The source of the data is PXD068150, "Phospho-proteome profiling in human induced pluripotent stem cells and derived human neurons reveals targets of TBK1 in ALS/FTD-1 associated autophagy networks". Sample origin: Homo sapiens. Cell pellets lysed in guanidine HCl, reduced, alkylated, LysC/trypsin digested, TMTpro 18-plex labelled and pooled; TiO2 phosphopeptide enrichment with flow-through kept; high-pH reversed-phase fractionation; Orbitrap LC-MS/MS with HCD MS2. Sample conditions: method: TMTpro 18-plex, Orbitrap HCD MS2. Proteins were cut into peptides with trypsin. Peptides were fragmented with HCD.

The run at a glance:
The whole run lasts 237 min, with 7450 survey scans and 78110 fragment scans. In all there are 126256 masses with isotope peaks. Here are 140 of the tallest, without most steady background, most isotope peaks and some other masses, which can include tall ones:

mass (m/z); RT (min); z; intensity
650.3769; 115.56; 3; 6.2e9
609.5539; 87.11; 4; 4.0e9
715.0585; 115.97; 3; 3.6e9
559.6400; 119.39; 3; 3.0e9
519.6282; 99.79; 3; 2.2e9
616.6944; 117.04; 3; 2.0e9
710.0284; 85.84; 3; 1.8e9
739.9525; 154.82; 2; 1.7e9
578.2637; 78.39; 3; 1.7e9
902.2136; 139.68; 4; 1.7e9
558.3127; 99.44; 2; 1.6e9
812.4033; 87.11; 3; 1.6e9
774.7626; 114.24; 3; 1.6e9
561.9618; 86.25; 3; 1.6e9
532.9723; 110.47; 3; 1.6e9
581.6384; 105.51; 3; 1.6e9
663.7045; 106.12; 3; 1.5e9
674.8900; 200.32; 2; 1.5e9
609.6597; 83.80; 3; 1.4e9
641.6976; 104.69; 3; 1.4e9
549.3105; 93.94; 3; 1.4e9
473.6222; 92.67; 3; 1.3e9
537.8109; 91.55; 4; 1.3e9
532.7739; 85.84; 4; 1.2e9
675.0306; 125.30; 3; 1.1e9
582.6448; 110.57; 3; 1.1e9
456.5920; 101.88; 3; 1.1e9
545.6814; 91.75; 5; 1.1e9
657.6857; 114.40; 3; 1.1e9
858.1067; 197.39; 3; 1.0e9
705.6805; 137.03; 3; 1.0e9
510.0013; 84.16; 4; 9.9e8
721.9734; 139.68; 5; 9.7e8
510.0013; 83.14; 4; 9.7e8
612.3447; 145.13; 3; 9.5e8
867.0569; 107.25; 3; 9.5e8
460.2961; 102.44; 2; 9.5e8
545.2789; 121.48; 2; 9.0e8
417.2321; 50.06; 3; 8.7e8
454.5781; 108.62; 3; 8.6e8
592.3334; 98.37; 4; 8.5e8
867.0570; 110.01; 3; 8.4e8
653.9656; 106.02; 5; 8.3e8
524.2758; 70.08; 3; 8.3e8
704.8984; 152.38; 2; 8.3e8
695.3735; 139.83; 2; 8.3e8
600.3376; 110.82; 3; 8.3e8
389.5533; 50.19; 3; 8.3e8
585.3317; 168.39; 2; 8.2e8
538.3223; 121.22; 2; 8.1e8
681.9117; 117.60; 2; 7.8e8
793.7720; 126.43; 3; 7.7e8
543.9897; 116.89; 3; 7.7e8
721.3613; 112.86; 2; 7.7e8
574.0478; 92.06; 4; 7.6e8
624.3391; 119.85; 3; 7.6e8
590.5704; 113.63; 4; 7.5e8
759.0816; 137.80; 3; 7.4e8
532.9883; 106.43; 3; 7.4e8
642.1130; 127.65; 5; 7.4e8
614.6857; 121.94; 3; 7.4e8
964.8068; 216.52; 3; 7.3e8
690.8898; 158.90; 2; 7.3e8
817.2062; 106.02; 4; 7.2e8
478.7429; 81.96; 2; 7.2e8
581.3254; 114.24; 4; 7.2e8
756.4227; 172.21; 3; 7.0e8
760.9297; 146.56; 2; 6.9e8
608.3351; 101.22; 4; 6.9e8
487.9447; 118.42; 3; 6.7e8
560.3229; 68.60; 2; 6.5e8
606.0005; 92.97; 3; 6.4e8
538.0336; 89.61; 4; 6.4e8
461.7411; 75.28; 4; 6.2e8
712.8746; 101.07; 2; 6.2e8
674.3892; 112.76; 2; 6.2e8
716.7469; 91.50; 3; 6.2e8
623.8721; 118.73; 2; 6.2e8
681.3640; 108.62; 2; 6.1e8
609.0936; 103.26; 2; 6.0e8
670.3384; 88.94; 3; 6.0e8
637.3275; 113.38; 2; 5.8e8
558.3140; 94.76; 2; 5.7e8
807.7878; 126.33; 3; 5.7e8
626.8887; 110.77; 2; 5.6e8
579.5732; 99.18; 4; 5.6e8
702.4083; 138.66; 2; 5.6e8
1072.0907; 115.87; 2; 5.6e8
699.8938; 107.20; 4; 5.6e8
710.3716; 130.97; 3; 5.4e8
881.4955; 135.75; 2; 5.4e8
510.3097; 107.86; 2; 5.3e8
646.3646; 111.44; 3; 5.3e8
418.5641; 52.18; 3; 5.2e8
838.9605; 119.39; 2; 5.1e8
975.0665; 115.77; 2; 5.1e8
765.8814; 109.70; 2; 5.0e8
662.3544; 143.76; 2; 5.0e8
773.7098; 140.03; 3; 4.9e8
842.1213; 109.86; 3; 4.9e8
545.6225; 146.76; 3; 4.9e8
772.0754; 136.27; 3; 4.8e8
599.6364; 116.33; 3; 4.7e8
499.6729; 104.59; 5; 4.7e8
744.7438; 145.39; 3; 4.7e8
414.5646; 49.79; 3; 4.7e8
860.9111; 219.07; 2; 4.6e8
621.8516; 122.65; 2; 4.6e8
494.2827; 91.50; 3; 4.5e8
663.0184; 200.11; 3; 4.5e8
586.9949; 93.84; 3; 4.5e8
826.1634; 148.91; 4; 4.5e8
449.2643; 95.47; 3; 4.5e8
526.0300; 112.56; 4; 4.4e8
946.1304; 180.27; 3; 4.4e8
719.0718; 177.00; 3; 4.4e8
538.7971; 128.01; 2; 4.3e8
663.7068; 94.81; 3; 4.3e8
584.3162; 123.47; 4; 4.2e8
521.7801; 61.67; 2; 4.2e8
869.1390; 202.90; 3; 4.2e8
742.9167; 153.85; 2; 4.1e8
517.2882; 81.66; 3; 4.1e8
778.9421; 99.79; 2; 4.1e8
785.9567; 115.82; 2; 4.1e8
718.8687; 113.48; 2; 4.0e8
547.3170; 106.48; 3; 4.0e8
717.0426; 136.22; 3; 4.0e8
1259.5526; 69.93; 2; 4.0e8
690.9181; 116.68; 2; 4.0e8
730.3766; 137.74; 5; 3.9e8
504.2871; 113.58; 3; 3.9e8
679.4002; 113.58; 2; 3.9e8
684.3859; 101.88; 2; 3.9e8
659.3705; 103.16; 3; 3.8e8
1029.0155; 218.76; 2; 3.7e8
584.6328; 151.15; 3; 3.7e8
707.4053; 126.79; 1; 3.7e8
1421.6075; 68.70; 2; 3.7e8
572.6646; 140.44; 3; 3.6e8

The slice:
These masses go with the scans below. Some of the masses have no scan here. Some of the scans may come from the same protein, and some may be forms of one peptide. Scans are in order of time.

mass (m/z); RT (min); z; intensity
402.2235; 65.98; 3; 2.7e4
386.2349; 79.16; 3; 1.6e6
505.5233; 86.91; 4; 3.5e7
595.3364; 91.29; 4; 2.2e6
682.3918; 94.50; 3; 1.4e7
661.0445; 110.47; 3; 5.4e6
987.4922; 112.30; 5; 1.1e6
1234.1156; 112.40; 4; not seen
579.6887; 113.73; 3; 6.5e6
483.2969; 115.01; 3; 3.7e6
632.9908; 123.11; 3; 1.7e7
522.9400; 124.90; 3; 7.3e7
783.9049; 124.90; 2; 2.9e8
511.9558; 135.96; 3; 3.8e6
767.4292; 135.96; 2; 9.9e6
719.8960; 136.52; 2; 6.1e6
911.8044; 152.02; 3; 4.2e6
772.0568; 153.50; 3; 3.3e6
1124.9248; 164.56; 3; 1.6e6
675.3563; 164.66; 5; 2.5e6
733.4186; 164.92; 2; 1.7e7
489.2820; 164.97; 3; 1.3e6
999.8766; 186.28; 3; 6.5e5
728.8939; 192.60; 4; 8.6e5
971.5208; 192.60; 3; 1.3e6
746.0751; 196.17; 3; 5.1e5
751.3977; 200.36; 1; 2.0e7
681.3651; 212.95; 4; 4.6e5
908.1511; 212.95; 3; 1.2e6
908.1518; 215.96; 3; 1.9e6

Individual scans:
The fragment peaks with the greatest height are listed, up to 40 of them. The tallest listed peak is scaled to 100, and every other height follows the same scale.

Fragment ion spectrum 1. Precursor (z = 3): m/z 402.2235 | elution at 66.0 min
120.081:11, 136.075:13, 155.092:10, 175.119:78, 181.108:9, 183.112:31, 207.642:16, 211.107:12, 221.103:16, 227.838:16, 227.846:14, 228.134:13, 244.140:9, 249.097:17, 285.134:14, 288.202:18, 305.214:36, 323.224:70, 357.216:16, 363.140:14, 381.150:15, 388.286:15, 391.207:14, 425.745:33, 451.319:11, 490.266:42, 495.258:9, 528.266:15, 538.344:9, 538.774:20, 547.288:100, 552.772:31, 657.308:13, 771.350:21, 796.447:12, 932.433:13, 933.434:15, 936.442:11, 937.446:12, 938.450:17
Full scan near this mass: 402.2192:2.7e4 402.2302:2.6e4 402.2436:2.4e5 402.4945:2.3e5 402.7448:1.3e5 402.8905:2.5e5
Interpreted peaks: no assignments
Candidate peptides: unknown

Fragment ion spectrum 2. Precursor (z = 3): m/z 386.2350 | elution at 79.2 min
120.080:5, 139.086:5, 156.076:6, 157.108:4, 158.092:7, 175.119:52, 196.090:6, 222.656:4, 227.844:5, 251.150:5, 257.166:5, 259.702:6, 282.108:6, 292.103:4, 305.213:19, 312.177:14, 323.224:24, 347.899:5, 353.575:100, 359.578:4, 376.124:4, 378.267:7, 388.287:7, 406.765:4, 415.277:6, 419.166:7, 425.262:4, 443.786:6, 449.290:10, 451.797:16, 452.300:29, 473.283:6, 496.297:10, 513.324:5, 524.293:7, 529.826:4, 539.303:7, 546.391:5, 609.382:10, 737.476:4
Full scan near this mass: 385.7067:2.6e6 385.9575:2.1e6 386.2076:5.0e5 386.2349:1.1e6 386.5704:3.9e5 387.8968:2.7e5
Interpreted peaks: y(1) = 175.119, whole tag = 305.213, y(2) = 312.177, y(4) = 496.297, y(5) = 609.382, y(1)-NH3 = 158.092, y(1)-H2O = 157.108, y(3) = 425.262
Candidate peptides:
* [TMTpro]-WGLALHR | 0.95
From: Transforming growth factor-beta receptor type 3-like protein (TGFBR3L, H3BV60)

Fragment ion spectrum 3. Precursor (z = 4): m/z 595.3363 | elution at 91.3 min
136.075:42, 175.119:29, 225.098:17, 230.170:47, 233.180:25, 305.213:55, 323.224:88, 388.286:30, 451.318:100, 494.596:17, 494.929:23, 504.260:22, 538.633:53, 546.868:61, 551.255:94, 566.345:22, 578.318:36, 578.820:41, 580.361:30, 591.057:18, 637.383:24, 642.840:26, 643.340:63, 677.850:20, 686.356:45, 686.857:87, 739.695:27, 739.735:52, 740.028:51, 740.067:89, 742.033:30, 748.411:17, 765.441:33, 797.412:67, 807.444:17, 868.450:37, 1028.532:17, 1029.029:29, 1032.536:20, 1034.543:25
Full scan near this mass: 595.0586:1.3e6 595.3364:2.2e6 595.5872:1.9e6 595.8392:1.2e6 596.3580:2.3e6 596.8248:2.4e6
Interpreted peaks: y(1) = 451.318, b(11) 3+ = 643.340, whole tag = 305.213, b(8) 3+ = 538.633, Y immonium = 136.075, y(9) 3+ = 578.318, y(4) = 765.441, y(3) = 637.383, y(2) = 566.345, b(8) 2+ = 807.444, y(4)-NH3 = 748.411
Candidate peptides:
* [TMTpro]-RNAEQYK[TMTpro]DQADK[TMTpro] | 0.90
From: Myosin-9 (MYH9, P35579)

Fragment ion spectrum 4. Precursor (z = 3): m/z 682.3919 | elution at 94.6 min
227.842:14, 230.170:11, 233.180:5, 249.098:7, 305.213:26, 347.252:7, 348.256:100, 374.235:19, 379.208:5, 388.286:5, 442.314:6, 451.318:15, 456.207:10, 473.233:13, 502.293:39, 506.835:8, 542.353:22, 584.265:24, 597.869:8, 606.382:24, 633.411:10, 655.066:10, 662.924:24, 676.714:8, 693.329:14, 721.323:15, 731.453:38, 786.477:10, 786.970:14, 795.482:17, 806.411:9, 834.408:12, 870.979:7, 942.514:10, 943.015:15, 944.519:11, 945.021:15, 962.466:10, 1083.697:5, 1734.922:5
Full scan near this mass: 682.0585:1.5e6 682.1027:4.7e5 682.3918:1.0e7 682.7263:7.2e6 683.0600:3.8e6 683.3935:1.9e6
Interpreted peaks: y(7) 2+ = 731.453, whole tag = 305.213, y(5) 2+ = 606.382, b(2) = 584.265, y(6) 2+ = 662.924, y(4) 2+ = 542.353, y(8) 2+ = 795.482, y(1) = 451.318, b(3) = 721.323, a(3) = 693.329, y(8)-NH3 2+ = 786.970, b(4) = 834.408, y(8)-H2O 2+ = 786.477, b(5) = 962.466, b(1) = 456.207, a(4) = 806.411, precursor-NH3 3+ = 676.714, y(5)-NH3 2+ = 597.869, y(3) 2+ = 506.835, y(2) 2+ = 442.314, y(4) = 1083.697, internal-QHL = 379.208
Candidate peptides:
* [TMTpro]-C[Trioxidation]QHLQAEK[TMTpro]K[TMTpro] | 0.90
From: Myosin-9 (MYH9, P35579)

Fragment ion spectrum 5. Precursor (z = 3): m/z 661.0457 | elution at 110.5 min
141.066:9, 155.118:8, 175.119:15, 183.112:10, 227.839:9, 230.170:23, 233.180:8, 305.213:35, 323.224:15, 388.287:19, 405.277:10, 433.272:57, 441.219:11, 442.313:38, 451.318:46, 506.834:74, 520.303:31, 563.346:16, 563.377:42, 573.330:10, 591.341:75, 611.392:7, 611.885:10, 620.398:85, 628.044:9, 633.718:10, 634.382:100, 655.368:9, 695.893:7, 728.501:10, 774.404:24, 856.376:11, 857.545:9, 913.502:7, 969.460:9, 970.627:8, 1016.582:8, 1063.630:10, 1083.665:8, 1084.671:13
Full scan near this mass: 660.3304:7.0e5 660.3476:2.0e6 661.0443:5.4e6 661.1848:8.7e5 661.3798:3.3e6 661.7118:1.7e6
Interpreted peaks: y(5) 2+ = 620.398, b(3) = 591.341, y(3) 2+ = 506.834, b(1) = 433.272, y(1) = 451.318, y(4) 2+ = 563.377, y(2) 2+ = 442.313, whole tag = 305.213, b(2) = 520.303, a(3) = 563.346, b(5) = 856.376, a(1) = 405.277, y(5)-NH3 2+ = 611.885, b(3)-H2O = 573.330, precursor-NH3 3+ = 655.368, b(6) = 969.460, y(6) 2+ = 695.893, y(5)-H2O 2+ = 611.392
Candidate peptides:
* [TMTpro]-QSAC[Trioxidation]NLEK[TMTpro]K[TMTpro] | 0.90
From: Myosin-9 (MYH9, P35579)

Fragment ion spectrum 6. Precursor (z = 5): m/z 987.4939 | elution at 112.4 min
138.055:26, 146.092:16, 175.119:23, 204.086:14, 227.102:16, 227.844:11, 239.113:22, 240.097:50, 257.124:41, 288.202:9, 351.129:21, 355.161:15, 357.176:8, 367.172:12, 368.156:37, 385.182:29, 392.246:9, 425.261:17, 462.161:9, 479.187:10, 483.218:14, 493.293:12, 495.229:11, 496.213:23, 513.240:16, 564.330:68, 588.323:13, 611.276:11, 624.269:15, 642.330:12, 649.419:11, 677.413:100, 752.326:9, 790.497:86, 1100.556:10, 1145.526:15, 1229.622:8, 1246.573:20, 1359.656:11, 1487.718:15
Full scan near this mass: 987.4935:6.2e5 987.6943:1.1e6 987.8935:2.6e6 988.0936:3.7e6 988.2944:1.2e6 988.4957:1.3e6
Interpreted peaks: b(4) = 677.413, b(5) = 790.497, b(3) = 564.330, internal-QQ = 257.124, internal-QQQ = 385.182, y(1) = 175.119, y(3) = 425.261, internal-PE = 227.102, internal-QQQQ = 513.240, internal-PEQ = 355.161, internal-PEQQ = 483.218, y(4) = 588.323, b(2) = 493.293, a(4) = 649.419, internal-PEQQQ = 611.276, y(8) = 1100.556, y(2) = 288.202, b(1) = 392.246
Candidate peptides:
* [TMTpro]-STAILPEQQQQQQQQQQQQQQQQQQQQQQQQQQYHIR | 0.90
From: Mediator of RNA polymerase II transcription subunit 12 (MED12, Q93074)

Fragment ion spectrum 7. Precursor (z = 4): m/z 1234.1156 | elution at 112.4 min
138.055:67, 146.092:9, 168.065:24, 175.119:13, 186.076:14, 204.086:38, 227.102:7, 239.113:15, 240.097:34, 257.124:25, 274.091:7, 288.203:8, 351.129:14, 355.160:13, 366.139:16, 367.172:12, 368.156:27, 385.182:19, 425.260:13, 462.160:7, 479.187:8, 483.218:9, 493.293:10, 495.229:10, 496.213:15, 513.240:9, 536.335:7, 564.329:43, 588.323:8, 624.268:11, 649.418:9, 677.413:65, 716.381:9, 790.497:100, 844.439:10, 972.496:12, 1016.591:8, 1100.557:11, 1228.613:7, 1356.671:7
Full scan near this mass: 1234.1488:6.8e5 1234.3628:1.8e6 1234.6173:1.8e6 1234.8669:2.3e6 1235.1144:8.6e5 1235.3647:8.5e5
Same neutral mass as scan 6, at another charge and at about the same time. Shared peaks include that scan's b(3), b(4), b(5), y(1), y(2), y(3), y(4) and y(8).
Interpreted peaks: b(5) = 790.497, b(4) = 677.413, b(3) = 564.329, internal-QQ = 257.124, internal-QQQ = 385.182, y(1) = 175.119, y(3) = 425.260, internal-PEQ = 355.160, y(7) = 972.496, y(8) = 1100.557, y(6) = 844.439, b(2) = 493.293, y(5) = 716.381, internal-QQQQ = 513.240, internal-PEQQ = 483.218, a(4) = 649.418, y(4) = 588.323, b(7) = 1016.591, y(2) = 288.203, internal-PE = 227.102, y(10) = 1356.671, y(9) = 1228.613, a(3) = 536.335
Candidate peptides:
* [TMTpro]-STAILPEQQQQQQQQQQQQQQQQQQQQQQQQQQYHIR | 0.90
From: Mediator of RNA polymerase II transcription subunit 12 (MED12, Q93074)

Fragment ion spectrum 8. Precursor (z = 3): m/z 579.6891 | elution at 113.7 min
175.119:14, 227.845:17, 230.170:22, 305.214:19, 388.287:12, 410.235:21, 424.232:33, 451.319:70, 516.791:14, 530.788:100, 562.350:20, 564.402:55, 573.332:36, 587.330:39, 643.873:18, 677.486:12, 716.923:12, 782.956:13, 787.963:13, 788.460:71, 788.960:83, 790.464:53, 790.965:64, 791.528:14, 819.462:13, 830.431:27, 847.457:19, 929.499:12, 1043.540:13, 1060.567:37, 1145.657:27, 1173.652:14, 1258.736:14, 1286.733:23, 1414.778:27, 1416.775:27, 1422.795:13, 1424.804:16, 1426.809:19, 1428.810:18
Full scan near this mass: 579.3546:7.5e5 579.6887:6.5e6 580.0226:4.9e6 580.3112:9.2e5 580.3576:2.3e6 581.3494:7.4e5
Interpreted peaks: b(6) 2+ = 530.788, y(1) = 451.319, y(2) = 564.402, b(7) 2+ = 587.330, b(6) = 1060.567, b(2)-NH3 = 573.332, b(4) 2+ = 424.232, b(4)-NH3 = 830.431, a(7) = 1145.657, b(8) = 1286.733, b(4) = 847.457, whole tag = 305.214, b(8) 2+ = 643.873, y(4) = 791.528, b(7) = 1173.652, y(8)-H2O = 1258.736, b(6)-NH3 = 1043.540, a(4) = 819.462, b(5)-NH3 = 929.499, y(3) = 677.486
Candidate peptides:
* [TMTpro]-REQEVNILK[TMTpro] | 0.99
From: Myosin-9 (MYH9, P35579)

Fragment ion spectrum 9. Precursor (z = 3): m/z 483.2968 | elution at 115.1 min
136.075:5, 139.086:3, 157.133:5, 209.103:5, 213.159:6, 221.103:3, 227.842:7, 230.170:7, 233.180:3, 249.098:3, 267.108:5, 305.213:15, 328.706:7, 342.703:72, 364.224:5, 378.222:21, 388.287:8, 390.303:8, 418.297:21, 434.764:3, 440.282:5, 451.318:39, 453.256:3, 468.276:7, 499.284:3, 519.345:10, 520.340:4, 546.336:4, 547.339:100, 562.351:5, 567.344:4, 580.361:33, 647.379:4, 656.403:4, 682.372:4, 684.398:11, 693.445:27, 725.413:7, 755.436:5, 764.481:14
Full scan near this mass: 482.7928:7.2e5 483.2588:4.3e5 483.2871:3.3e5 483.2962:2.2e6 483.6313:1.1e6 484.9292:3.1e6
Interpreted peaks: b(2) = 547.339, b(3) 2+ = 342.703, y(1) = 451.318, y(2) = 580.361, y(3) = 693.445, b(4) 2+ = 378.222, b(1) = 418.297, whole tag = 305.213, y(4) = 764.481, b(3) = 684.398, a(2) = 519.345, a(1) = 390.303, b(4) = 755.436, y(2)-H2O = 562.351, internal-HA = 209.103, internal-EH = 267.108, a(3) = 656.403, b(5) 2+ = 434.764, b(6) 2+ = 499.284, internal-EH-H2O = 249.098
Candidate peptides:
* [TMTpro]-LEHALEK[TMTpro] | 0.99
From: Porphobilinogen deaminase (HMBS, P08397) (or a close relative)

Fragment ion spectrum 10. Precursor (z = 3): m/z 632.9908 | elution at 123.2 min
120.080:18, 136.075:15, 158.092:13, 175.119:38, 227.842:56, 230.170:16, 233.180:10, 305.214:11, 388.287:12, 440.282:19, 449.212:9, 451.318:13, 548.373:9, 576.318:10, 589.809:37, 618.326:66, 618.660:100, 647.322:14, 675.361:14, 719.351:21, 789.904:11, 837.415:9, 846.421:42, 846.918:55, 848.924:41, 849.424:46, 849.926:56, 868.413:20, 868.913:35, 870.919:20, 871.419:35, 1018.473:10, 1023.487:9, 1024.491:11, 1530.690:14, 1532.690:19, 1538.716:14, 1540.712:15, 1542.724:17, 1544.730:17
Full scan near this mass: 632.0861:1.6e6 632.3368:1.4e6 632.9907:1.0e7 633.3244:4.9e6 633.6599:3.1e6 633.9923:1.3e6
Interpreted peaks: no assignments
Candidate peptides: unknown

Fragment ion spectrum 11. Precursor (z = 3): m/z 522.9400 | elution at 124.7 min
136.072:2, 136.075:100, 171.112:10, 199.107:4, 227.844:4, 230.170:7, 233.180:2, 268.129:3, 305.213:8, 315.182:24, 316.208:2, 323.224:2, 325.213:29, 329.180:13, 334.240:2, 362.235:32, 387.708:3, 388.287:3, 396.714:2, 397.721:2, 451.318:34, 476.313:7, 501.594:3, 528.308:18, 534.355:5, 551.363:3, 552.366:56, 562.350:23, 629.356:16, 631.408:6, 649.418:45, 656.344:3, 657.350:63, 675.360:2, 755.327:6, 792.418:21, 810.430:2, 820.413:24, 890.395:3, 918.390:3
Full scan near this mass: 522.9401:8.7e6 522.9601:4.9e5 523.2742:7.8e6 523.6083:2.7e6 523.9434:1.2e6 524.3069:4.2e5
Interpreted peaks: Y immonium = 136.075, b(4)-H3PO4 = 657.350, y(2) = 552.366, y(3) = 649.418, y(1) = 451.318, b(1) = 362.235, y(3) 2+ = 325.213, b(5)-H3PO4 = 820.413, b(3)-H3PO4 = 528.308, internal-PT-CO = 171.112, whole tag = 305.213, y(3)-H2O = 631.408, b(4) = 755.327, y(2)-H2O = 534.355, internal-PT = 199.107, a(5) = 890.395, b(5) = 918.390, a(1) = 334.240, y(3)-H2O 2+ = 316.208
Candidate peptides:
* [TMTpro]-GPS[Phospho]EYPTK[TMTpro] | 0.99
From: Claudin-6 (CLDN6, P56747)

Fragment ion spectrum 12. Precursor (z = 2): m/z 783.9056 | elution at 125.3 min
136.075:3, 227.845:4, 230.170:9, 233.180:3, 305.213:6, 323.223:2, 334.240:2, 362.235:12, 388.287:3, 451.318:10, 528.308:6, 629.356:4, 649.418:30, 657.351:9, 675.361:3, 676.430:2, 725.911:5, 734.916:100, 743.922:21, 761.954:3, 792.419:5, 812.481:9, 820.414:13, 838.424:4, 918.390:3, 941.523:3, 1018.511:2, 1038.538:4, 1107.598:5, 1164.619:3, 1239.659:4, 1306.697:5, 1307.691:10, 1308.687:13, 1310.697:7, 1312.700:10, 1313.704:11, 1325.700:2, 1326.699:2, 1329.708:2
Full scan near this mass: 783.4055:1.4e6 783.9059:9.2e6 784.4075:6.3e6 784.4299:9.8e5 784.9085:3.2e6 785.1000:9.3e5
The same neutral mass as scan 11, at another charge. Shared peaks include that scan's b(1), b(5), y(1) and y(3).
Interpreted peaks: precursor-H3PO4 2+ = 734.916, y(3) = 649.418, b(5)-H3PO4 = 820.414, b(1) = 362.235, y(1) = 451.318, b(4)-H3PO4 = 657.351, y(4) = 812.481, whole tag = 305.213, b(3)-H3PO4 = 528.308, y(7)-H3PO4 = 1107.598, b(5) = 918.390, y(5) = 941.523, Y immonium = 136.075, a(1) = 334.240, b(7)-H3PO4 = 1018.511
Candidate peptides:
* [TMTpro]-GPS[Phospho]EYPTK[TMTpro] | 0.99
From: Claudin-6 (CLDN6, P56747)

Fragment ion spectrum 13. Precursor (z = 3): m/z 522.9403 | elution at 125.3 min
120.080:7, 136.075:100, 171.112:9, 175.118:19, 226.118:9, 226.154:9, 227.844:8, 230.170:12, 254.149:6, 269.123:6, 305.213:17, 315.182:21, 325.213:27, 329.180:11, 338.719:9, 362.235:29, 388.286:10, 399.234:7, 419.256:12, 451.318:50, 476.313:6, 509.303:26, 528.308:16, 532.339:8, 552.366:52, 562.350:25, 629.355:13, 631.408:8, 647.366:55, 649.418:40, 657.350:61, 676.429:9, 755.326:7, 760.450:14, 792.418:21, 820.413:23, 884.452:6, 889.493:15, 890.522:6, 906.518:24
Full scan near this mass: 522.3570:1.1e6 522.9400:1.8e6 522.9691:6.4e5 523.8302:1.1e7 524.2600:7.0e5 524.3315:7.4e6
Same precursor as scan 11. The peaks in common include that scan's b(1), b(4), y(1), y(2), y(3) and y(3) 2+.
Interpreted peaks: Y immonium = 136.075, b(4)-H3PO4 = 657.350, y(2) = 552.366, y(1) = 451.318, y(3) = 649.418, b(1) = 362.235, y(3) 2+ = 325.213, b(5)-H3PO4 = 820.413, whole tag = 305.213, b(3)-H3PO4 = 528.308, y(3)-H2O = 631.408, b(4) = 755.326
Candidate peptides:
* [TMTpro]-GPS[Phospho]EYPTK[TMTpro] | 0.99
From: Claudin-6 (CLDN6, P56747)

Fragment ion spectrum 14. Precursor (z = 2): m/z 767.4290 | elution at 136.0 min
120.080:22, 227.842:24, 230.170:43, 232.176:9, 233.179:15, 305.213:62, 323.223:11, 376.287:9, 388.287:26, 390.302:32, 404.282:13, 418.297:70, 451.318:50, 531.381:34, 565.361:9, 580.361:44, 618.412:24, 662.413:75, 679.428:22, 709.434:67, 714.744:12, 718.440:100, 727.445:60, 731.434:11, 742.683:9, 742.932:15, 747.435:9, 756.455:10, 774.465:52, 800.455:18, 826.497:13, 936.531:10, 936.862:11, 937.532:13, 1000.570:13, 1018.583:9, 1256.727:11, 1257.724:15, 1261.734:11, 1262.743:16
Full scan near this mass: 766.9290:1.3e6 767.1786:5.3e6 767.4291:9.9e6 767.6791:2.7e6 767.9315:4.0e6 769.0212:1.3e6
Interpreted peaks: precursor-H3PO4 2+ = 718.440, y(3) = 662.413, b(1) = 418.297, whole tag = 305.213, b(5)-H3PO4 = 774.465, y(1) = 451.318, b(2) = 531.381, a(1) = 390.302, b(3) = 618.412, y(4)-H3PO4 = 731.434, y(2) = 565.361, y(7)-H3PO4 = 1018.583
Candidate peptides:
* [TMTpro]-IISSS[Phospho]PNK[TMTpro] | 0.85
* [TMTpro]-IISS[Phospho]SPNK[TMTpro] | 0.10
From: Zinc finger protein 507 (ZNF507, Q8TCN5)

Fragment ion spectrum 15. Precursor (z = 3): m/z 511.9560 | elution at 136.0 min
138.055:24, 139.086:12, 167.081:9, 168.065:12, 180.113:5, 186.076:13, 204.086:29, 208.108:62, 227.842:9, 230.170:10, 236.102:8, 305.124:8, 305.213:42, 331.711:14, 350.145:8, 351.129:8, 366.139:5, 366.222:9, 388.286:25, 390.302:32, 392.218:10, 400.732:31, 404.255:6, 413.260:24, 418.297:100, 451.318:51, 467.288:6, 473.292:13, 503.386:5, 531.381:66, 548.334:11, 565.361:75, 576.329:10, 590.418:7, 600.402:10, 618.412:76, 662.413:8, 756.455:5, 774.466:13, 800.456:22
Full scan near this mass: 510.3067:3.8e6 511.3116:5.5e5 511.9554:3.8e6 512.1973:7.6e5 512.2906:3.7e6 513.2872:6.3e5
Same neutral mass as scan 14, at another charge and at about the same time. Shared peaks include scan 14's b(1), b(2), b(3), y(1), y(2) and y(3).
Interpreted peaks: b(1) = 418.297, b(3) = 618.412, y(2) = 565.361, b(2) = 531.381, y(1) = 451.318, whole tag = 305.213, a(1) = 390.302, y(3) 2+ = 331.711, b(5)-H3PO4 = 774.466, y(2)-NH3 = 548.334, b(3)-H2O = 600.402, y(4)-H3PO4 2+ = 366.222, y(3) = 662.413, a(3) = 590.418, a(2) = 503.386
Candidate peptides:
* [TMTpro]-IISSS[Phospho]PNK[TMTpro] | 0.95
From: Zinc finger protein 507 (ZNF507, Q8TCN5)

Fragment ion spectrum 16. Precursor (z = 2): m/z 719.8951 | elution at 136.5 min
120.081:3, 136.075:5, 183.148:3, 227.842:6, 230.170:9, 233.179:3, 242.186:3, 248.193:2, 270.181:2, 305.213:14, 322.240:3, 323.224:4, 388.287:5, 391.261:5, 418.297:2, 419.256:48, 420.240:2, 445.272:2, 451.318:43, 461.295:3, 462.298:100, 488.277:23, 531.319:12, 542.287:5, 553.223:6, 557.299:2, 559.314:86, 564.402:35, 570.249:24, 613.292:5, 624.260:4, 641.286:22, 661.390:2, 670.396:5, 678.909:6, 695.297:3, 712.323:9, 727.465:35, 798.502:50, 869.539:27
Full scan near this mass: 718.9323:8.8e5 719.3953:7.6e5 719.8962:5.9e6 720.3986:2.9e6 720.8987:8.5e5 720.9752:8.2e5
Interpreted peaks: y(4) = 798.502, b(1) = 419.256, y(1) = 451.318, y(2) = 564.402, y(3) = 727.465, y(5) = 869.539, b(2) = 570.249, b(3) = 641.286, whole tag = 305.213, b(4) = 712.323, b(2)-NH3 = 553.223, a(3) = 613.292, Y immonium = 136.075, a(1) = 391.261, b(3)-NH3 = 624.260, b(4)-NH3 = 695.297
Candidate peptides:
* [TMTpro]-NC[Trioxidation]AAYLK[TMTpro] | 0.90
From: Myosin-9 (MYH9, P35579) (or a close relative)

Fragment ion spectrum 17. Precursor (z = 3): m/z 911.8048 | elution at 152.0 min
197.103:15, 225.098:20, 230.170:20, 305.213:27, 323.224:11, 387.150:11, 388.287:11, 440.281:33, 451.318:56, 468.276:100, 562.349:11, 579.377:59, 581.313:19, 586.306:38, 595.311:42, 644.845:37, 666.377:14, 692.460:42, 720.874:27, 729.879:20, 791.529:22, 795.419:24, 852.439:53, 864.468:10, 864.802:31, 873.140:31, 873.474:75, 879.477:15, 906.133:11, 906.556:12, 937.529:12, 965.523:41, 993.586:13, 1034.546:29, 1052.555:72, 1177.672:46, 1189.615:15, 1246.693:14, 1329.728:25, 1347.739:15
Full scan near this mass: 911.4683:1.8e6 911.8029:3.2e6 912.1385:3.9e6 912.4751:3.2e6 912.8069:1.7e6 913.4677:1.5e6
Interpreted peaks: b(1) = 468.276, b(7) = 1052.555, y(2) = 579.377, y(1) = 451.318, b(5) = 852.439, y(8) = 1177.672, b(8) 2+ = 595.311, y(3) = 692.460, b(6) = 965.523, b(8)-H2O 2+ = 586.306, b(9) 2+ = 644.845, a(1) = 440.281, b(7)-H2O = 1034.546, whole tag = 305.213, b(4) = 795.419, y(4) = 791.529, internal-SH = 225.098, b(11)-H3PO4 2+ = 729.879, internal-SH-CO = 197.103, b(8) = 1189.615, y(10)-H3PO4 = 1347.739, b(3) = 666.377, y(9)-H3PO4 = 1246.693, y(6) = 993.586, a(6) = 937.529, y(5) = 906.556, internal-PSSD = 387.150, y(2)-NH3 = 562.349, precursor-NH3 3+ = 906.133
Candidate peptides:
* [TMTpro]-YPTEGISHVTS[Phospho]PSSDVIQK[TMTpro] | 0.98
From: Centrosomal protein of 85 kDa (CEP85, Q6P2H3)

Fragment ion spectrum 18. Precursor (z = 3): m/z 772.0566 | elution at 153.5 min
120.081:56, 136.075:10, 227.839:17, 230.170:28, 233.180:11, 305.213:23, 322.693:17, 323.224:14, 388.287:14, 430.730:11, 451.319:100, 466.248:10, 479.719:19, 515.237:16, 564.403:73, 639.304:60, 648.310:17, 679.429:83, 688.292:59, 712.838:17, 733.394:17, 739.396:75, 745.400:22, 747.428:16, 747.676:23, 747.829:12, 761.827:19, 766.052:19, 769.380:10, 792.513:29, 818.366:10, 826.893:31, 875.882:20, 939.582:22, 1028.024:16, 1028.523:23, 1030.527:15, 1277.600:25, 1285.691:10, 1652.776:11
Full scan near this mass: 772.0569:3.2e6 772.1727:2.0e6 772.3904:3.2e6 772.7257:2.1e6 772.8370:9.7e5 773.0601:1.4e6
Interpreted peaks: y(1) = 451.319, y(3) = 679.429, precursor-H3PO4 3+ = 739.396, y(2) = 564.403, b(10)-H3PO4 2+ = 639.304, b(10) 2+ = 688.292, F immonium = 120.081, b(13)-H3PO4 2+ = 826.893, y(4) = 792.513, b(10)-H3PO4 = 1277.600, whole tag = 305.213, y(5) = 939.582, b(13) 2+ = 875.882, precursor-H2O 3+ = 766.052, b(11) 2+ = 761.827, b(5) 2+ = 479.719, b(11)-H3PO4 2+ = 712.838, b(3)-H3PO4 2+ = 322.693, b(6) 2+ = 515.237, b(13)-H3PO4 = 1652.776, b(5)-H3PO4 2+ = 430.730, b(12)-H3PO4 2+ = 769.380, y(9) = 1285.691, b(6)-H3PO4 2+ = 466.248, b(12) 2+ = 818.366
Candidate peptides:
* [TMTpro]-RNS[Phospho]SEASSGDFLDLK[TMTpro] | 0.99
From: Jupiter microtubule associated homolog 1 (JPT1, Q9UK76)

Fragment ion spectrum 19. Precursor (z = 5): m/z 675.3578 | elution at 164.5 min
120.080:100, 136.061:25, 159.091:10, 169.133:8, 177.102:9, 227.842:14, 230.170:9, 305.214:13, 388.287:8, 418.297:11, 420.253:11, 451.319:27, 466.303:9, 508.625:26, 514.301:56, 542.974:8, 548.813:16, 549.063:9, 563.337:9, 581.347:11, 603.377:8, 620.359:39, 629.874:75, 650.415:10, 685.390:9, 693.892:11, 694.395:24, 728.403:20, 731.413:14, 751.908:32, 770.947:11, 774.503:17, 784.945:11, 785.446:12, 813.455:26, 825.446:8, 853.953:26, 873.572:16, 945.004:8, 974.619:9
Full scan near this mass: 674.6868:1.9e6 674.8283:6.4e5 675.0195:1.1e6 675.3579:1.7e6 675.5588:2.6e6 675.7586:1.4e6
Interpreted peaks: F immonium = 120.080, y(8) 2+ = 629.874, b(10) 2+ = 620.359, y(10) 2+ = 751.908, y(1) = 451.319, b(14)-H3PO4 2+ = 813.455, y(12) 2+ = 853.953, y(9) 2+ = 694.395, b(12)-H3PO4 2+ = 728.403, whole tag = 305.214, b(13)-H3PO4 2+ iso1 = 785.446, b(13)-H3PO4 2+ = 784.945, y(7) 2+ = 581.347, b(11) 2+ = 693.892, y(8) 3+ = 420.253, y(5) 2+ = 466.303, b(9) 2+ = 563.337, y(11) 2+ = 825.446, y(14)-H3PO4 2+ = 945.004
Candidate peptides:
* [TMTpro]-VLRPPGGGSNFS[Phospho]LGFDEPTEQPVRK[TMTpro] | 0.99
From: Jupiter microtubule associated homolog 1 (JPT1, Q9UK76)

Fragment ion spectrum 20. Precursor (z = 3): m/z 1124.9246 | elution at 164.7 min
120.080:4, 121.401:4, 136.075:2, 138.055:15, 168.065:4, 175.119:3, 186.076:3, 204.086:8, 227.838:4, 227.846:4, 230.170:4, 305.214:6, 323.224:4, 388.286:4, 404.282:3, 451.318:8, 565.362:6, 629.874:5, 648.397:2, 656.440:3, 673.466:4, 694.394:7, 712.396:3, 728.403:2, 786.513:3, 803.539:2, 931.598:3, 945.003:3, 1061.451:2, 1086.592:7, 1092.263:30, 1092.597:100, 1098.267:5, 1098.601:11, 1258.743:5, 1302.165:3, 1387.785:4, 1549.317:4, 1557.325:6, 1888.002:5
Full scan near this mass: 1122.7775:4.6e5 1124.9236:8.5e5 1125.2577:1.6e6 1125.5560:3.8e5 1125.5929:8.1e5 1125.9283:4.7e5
The same neutral mass as scan 19, in a different charge state and at about the same time. The peaks in common include that scan's y(1), y(8) 2+ and y(9) 2+.
Interpreted peaks: precursor-H3PO4 3+ iso1 = 1092.597, precursor-H3PO4 3+ = 1092.263, y(1) = 451.318, y(9) 2+ = 694.394, whole tag = 305.214, y(8) 2+ = 629.874, y(8) = 1258.743, b(16)-H3PO4 = 1888.002, y(9) = 1387.785, b(3) = 673.466, F immonium = 120.080, y(14)-H3PO4 2+ = 945.003, b(3)-NH3 = 656.440, y(4)-NH3 = 786.513, y(5) = 931.598, b(1) = 404.282, b(12)-H3PO4 2+ = 728.403, y(4) = 803.539
Candidate peptides:
* [TMTpro]-VLRPPGGGSNFS[Phospho]LGFDEPTEQPVRK[TMTpro] | 0.75
* [TMTpro]-VLRPPGGGS[Phospho]NFSLGFDEPTEQPVRK[TMTpro] | 0.15
From: Jupiter microtubule associated homolog 1 (JPT1, Q9UK76)

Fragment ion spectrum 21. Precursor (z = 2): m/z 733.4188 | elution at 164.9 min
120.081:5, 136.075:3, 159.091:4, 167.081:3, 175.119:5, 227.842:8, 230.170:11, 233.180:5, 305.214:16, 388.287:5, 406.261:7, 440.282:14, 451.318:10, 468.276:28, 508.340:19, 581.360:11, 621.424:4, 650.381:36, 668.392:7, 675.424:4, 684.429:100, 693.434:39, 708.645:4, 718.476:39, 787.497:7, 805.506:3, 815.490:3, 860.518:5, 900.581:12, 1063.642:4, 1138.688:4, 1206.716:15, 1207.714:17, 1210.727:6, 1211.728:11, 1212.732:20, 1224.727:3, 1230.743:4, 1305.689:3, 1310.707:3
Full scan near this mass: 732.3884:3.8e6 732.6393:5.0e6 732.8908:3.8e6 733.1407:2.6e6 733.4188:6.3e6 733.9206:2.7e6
Interpreted peaks: precursor-H3PO4 2+ = 684.429, y(4) = 718.476, b(3)-H3PO4 = 650.381, b(1) = 468.276, y(2) = 508.340, whole tag = 305.214, a(1) = 440.282, y(6)-H3PO4 = 900.581, b(2) = 581.360, y(1) = 451.318, y(5)-H3PO4 = 787.497, b(5)-H3PO4 = 860.518, y(3) = 621.424, Y immonium = 136.075
Candidate peptides:
* [TMTpro]-YLS[Phospho]PLGK[TMTpro] | 0.99
From: ATPase family AAA domain-containing protein 5 (ATAD5, Q96QE3)

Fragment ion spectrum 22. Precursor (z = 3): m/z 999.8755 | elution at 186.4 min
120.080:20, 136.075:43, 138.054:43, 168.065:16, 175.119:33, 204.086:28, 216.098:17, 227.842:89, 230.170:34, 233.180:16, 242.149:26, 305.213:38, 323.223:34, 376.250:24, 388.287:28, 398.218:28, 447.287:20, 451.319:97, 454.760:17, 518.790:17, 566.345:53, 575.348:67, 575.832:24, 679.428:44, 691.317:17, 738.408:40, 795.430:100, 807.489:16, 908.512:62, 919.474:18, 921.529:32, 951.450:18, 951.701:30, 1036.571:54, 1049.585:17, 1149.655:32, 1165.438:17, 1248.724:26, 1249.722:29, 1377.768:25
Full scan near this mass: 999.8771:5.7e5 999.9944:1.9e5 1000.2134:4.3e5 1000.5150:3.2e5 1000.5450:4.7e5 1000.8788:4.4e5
Interpreted peaks: b(5) = 795.430, y(1) = 451.319, b(3) = 575.348, b(6) = 908.512, b(7) = 1036.571, y(2) = 566.345, y(3) = 679.428, Y immonium = 136.075, b(4) = 738.408, whole tag = 305.213, b(8) = 1149.655, y(5) = 921.529, b(9) iso1 = 1249.722, b(9) = 1248.724, internal-LQ = 242.149, b(10) = 1377.768, b(1) = 376.250, b(2) = 447.287, internal-SQ = 216.098, y(6) = 1049.585, y(4) = 807.489
Candidate peptides:
* [TMTpro]-AAQYGLQLVESQNELQNQLDK[TMTpro] | 0.99
From: Protein Spindly (SPDL1, Q96EA4)

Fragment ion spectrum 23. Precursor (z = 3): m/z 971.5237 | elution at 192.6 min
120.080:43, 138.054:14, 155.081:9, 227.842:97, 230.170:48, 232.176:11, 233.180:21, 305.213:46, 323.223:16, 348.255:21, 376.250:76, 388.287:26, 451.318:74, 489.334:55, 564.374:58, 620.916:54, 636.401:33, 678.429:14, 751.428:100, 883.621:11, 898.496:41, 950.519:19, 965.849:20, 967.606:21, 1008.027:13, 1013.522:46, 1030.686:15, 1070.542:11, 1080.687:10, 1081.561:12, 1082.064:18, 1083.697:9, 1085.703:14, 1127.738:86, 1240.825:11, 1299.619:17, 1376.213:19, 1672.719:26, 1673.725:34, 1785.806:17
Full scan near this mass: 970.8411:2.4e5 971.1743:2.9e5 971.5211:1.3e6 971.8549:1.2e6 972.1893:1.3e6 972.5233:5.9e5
Interpreted peaks: b(4) = 751.428, y(4) = 1127.738, b(1) = 376.250, y(1) = 451.318, y(4) 2+ = 564.374, b(2) = 489.334, y(5) 2+ = 620.916, whole tag = 305.213, b(6) = 1013.522, F immonium = 120.080, b(5) = 898.496, b(12) iso1 = 1673.725, b(3) = 636.401, b(12) = 1672.719, a(1) = 348.255, precursor-NH3 3+ = 965.849, y(11) 2+ = 950.519, y(13) 2+ iso1 = 1082.064, b(9) = 1299.619, b(13) = 1785.806, y(3) = 1030.686, y(6) 2+ = 678.429, y(12) 2+ = 1008.027, y(13) 2+ = 1081.561, y(5) = 1240.825, y(2) = 883.621, b(7) = 1070.542
Candidate peptides:
* [TMTpro]-ALFDFN[Deamidated]GNDEEDLPFK[TMTpro]K[TMTpro] | 0.99
From: Adapter molecule crk (CRK, P46108)

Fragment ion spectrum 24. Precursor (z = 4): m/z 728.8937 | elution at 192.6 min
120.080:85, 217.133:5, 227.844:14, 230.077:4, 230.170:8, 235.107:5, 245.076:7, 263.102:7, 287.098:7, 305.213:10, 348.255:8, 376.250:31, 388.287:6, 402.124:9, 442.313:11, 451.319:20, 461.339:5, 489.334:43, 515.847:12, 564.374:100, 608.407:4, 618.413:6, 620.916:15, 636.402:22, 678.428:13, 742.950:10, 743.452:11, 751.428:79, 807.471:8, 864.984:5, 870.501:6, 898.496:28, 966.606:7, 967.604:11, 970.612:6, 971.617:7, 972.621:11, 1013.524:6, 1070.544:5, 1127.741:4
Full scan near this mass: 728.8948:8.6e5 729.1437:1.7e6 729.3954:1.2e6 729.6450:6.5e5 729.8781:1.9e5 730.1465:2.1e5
Same neutral mass as scan 23, at another charge and at about the same time. Recurring here: scan 23's b(5), b(6), b(7), y(1), y(4), y(4) 2+, y(5) 2+ and y(6) 2+.
Interpreted peaks: y(4) 2+ = 564.374, F immonium = 120.080, b(4) = 751.428, b(2) = 489.334, b(1) = 376.250, b(5) = 898.496, b(3) = 636.402, y(1) = 451.319, y(5) 2+ = 620.916, y(6) 2+ = 678.428, y(3) 2+ = 515.847, y(2) 2+ = 442.313, y(7) 2+ iso1 = 743.452, whole tag = 305.213, y(7) 2+ = 742.950, internal-N[Deamidated]GND = 402.124, a(1) = 348.255, y(8) 2+ = 807.471, internal-DE = 245.076, internal-FD = 263.102, internal-N[Deamidated]GN = 287.098, a(5) = 870.501, b(6) = 1013.524, b(7) = 1070.544, y(9) 2+ = 864.984, a(2) = 461.339, internal-FD-CO = 235.107, internal-ND = 230.077, a(3) = 608.407, y(4) = 1127.741
Candidate peptides:
* [TMTpro]-ALFDFN[Deamidated]GNDEEDLPFK[TMTpro]K[TMTpro] | 0.98
From: Adapter molecule crk (CRK, P46108)

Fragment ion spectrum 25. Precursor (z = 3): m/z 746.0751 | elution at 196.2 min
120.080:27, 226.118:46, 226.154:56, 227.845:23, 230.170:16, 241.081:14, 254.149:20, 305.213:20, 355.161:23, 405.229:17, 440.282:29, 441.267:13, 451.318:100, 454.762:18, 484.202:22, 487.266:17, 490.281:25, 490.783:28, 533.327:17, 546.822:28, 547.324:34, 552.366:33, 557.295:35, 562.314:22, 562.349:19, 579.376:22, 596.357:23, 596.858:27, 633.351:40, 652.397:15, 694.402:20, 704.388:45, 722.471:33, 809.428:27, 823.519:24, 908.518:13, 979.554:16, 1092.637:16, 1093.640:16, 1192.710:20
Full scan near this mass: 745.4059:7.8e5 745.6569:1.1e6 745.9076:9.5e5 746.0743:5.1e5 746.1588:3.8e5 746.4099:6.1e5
Interpreted peaks: y(1) = 451.318, b(5) = 704.388, b(4) = 633.351, y(4) = 722.471, y(2) = 552.366, y(5) = 823.519, b(3) = 562.314, whole tag = 305.213
Candidate peptides:
* [TMTpro]-DAAAALS[Phospho]SASALTGLTK[TMTpro] | 0.60
* [TMTpro]-DAAAALSS[Phospho]ASALTGLTK[TMTpro] | 0.25
* anything else | 0.15
From: Integrator complex subunit 1 (INTS1, Q8N201)

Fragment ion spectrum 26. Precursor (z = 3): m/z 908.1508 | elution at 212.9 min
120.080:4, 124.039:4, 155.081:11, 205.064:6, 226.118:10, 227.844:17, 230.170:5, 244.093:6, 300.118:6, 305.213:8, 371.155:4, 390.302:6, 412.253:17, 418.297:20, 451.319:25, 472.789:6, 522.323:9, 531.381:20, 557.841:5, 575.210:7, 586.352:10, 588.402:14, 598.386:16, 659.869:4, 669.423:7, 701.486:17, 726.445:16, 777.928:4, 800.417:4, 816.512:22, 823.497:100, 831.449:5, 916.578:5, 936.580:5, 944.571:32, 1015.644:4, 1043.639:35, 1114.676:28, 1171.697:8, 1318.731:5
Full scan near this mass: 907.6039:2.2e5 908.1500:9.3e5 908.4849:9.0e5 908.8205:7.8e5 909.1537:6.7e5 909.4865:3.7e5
Interpreted peaks: y(5) = 823.497, b(7) = 1043.639, b(6) = 944.571, b(8) = 1114.676, y(1) = 451.319, b(5) = 816.512, b(1) = 418.297, b(2) = 531.381, b(4) = 701.486, y(5) 2+ = 412.253, y(2) = 598.386, y(4) = 726.445, b(3) = 588.402, internal-PG = 155.081, internal-PGA = 226.118, b(9) = 1171.697, whole tag = 305.213, y(3) = 669.423, a(1) = 390.302, internal-DQ = 244.093, internal-GM[Oxidation] = 205.064, y(6) = 936.580, a(6) = 916.578, b(10) = 1318.731, F immonium = 120.080, a(7) = 1015.644
Candidate peptides:
* [TMTpro]-IIGLDQVAGM[Oxidation]SET[Phospho]ALPGAFK[TMTpro] | 0.55
* [TMTpro]-IIGLDQVAGM[Oxidation]S[Phospho]ETALPGAFK[TMTpro] | 0.45
From: Myosin-9 (MYH9, P35579)

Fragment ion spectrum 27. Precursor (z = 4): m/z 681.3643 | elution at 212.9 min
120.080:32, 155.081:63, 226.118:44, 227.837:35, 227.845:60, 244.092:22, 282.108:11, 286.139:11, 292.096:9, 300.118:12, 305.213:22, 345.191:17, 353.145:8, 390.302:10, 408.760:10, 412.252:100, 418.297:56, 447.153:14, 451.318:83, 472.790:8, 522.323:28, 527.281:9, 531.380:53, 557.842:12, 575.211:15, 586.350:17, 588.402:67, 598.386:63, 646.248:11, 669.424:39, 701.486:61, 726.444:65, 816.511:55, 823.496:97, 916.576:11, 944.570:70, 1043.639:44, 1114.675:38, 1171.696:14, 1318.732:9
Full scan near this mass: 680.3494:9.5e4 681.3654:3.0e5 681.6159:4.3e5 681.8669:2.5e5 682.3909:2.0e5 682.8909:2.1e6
Interpreted peaks: y(5) 2+ = 412.252, y(5) = 823.496, y(1) = 451.318, b(6) = 944.570, b(3) = 588.402, y(4) = 726.444, y(2) = 598.386, internal-PG = 155.081, b(4) = 701.486, b(1) = 418.297, b(5) = 816.511, b(2) = 531.380, b(7) = 1043.639, internal-PGA = 226.118, y(3) = 669.424, b(8) = 1114.675, F immonium = 120.080, internal-DQ = 244.092, whole tag = 305.213, b(9) = 1171.696, internal-GLD = 286.139, a(6) = 916.576, a(1) = 390.302, b(10) = 1318.732
Candidate peptides:
* [TMTpro]-IIGLDQVAGM[Oxidation]S[Phospho]ETALPGAFK[TMTpro] | 0.55
* [TMTpro]-IIGLDQVAGM[Oxidation]SET[Phospho]ALPGAFK[TMTpro] | 0.45
From: Myosin-9 (MYH9, P35579)

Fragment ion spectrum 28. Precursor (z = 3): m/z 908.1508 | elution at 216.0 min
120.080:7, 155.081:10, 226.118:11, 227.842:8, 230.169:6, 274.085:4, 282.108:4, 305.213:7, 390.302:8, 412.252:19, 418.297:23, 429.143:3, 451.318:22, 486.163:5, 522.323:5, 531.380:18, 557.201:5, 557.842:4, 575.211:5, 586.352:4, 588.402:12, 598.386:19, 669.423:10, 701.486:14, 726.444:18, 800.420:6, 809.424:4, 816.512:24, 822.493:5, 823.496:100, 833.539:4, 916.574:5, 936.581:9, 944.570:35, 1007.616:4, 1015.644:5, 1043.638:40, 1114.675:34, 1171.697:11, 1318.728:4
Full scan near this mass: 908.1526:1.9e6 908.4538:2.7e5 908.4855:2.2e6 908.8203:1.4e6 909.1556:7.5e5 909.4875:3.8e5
Interpreted peaks: y(5) = 823.496, b(7) = 1043.638, b(6) = 944.570, b(8) = 1114.675, b(5) = 816.512, b(1) = 418.297, y(1) = 451.318, y(5) 2+ = 412.252, y(2) = 598.386, y(4) = 726.444, b(2) = 531.380, b(4) = 701.486, b(3) = 588.402, b(9) = 1171.697, internal-PGA = 226.118, y(3) = 669.423, internal-PG = 155.081, y(6) = 936.581, a(1) = 390.302, whole tag = 305.213, F immonium = 120.080, a(7) = 1015.644, a(6) = 916.574, y(7) = 1007.616, b(10) = 1318.728
Candidate peptides:
* [TMTpro]-IIGLDQVAGM[Oxidation]S[Phospho]ETALPGAFK[TMTpro] | 0.75
* [TMTpro]-IIGLDQVAGM[Oxidation]SET[Phospho]ALPGAFK[TMTpro] | 0.20
From: Myosin-9 (MYH9, P35579)

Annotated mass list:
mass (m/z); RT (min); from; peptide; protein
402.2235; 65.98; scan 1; no label; -
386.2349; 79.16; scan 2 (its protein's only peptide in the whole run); [TMTpro]-WGLALHR; TGFBR3L (rests on one peptide)
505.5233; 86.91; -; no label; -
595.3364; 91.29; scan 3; [TMTpro]-RNAEQYK[TMTpro]DQADK[TMTpro]; MYH9
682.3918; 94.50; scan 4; [TMTpro]-C[Trioxidation]QHLQAEK[TMTpro]K[TMTpro]; MYH9
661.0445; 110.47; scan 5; [TMTpro]-QSAC[Trioxidation]NLEK[TMTpro]K[TMTpro]; MYH9
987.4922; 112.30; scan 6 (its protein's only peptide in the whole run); [TMTpro]-STAILPEQQQQQQQQQQQQQQQQQQQQQQQQQQYHIR; MED12 (rests on one peptide)
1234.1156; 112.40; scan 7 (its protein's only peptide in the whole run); [TMTpro]-STAILPEQQQQQQQQQQQQQQQQQQQQQQQQQQYHIR; MED12 (rests on one peptide)
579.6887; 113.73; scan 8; [TMTpro]-REQEVNILK[TMTpro]; MYH9
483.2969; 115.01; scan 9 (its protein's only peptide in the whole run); [TMTpro]-LEHALEK[TMTpro]; HMBS (or a close relative) (rests on one peptide)
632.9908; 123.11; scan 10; no label; -
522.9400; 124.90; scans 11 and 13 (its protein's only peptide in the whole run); [TMTpro]-GPS[Phospho]EYPTK[TMTpro]; CLDN6 (rests on one peptide)
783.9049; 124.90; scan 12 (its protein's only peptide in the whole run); [TMTpro]-GPS[Phospho]EYPTK[TMTpro]; CLDN6 (rests on one peptide)
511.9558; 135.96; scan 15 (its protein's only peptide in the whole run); [TMTpro]-IISSS[Phospho]PNK[TMTpro]; ZNF507 (rests on one peptide)
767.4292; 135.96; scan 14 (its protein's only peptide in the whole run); [TMTpro]-IISSS[Phospho]PNK[TMTpro] (site uncertain); ZNF507 (rests on one peptide)
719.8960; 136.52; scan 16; [TMTpro]-NC[Trioxidation]AAYLK[TMTpro]; MYH9 (or a close relative)
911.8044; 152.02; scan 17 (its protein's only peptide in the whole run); [TMTpro]-YPTEGISHVTS[Phospho]PSSDVIQK[TMTpro]; CEP85 (rests on one peptide)
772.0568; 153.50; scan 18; [TMTpro]-RNS[Phospho]SEASSGDFLDLK[TMTpro]; JPT1
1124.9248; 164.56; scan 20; [TMTpro]-VLRPPGGGSNFS[Phospho]LGFDEPTEQPVRK[TMTpro] (site uncertain); JPT1
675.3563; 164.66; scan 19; [TMTpro]-VLRPPGGGSNFS[Phospho]LGFDEPTEQPVRK[TMTpro]; JPT1
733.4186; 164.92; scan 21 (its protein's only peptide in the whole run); [TMTpro]-YLS[Phospho]PLGK[TMTpro]; ATAD5 (rests on one peptide)
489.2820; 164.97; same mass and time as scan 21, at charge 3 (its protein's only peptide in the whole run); [TMTpro]-YLS[Phospho]PLGK[TMTpro]; ATAD5 (rests on one peptide)
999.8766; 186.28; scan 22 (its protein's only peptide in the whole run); [TMTpro]-AAQYGLQLVESQNELQNQLDK[TMTpro]; SPDL1 (rests on one peptide)
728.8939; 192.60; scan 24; [TMTpro]-ALFDFN[Deamidated]GNDEEDLPFK[TMTpro]K[TMTpro]; CRK
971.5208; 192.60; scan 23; [TMTpro]-ALFDFN[Deamidated]GNDEEDLPFK[TMTpro]K[TMTpro]; CRK
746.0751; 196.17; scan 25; [TMTpro]-DAAAALS[Phospho]SASALTGLTK[TMTpro] (site uncertain); INTS1
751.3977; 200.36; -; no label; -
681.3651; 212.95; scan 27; [TMTpro]-IIGLDQVAGM[Oxidation]S[Phospho]ETALPGAFK[TMTpro] (site uncertain); MYH9
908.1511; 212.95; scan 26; [TMTpro]-IIGLDQVAGM[Oxidation]SET[Phospho]ALPGAFK[TMTpro] (site uncertain); MYH9
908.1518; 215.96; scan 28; [TMTpro]-IIGLDQVAGM[Oxidation]S[Phospho]ETALPGAFK[TMTpro] (site uncertain); MYH9

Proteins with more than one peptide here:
- Scans 3, 4, 5, 8, 16, 26, 27 and 28: 6 peptides of Myosin-9 (MYH9, P35579). These scans cover residues 618-637, 815-821, 931-939, 1165-1173, 1434-1442 and 1856-1867 of its 1960 residues. 1 of the peptides could also come from a close relative.
- Scans 18, 19 and 20: 2 peptides of Jupiter microtubule associated homolog 1 (JPT1, Q9UK76). These scans cover residues 20-44 and 85-99 of its 154 residues.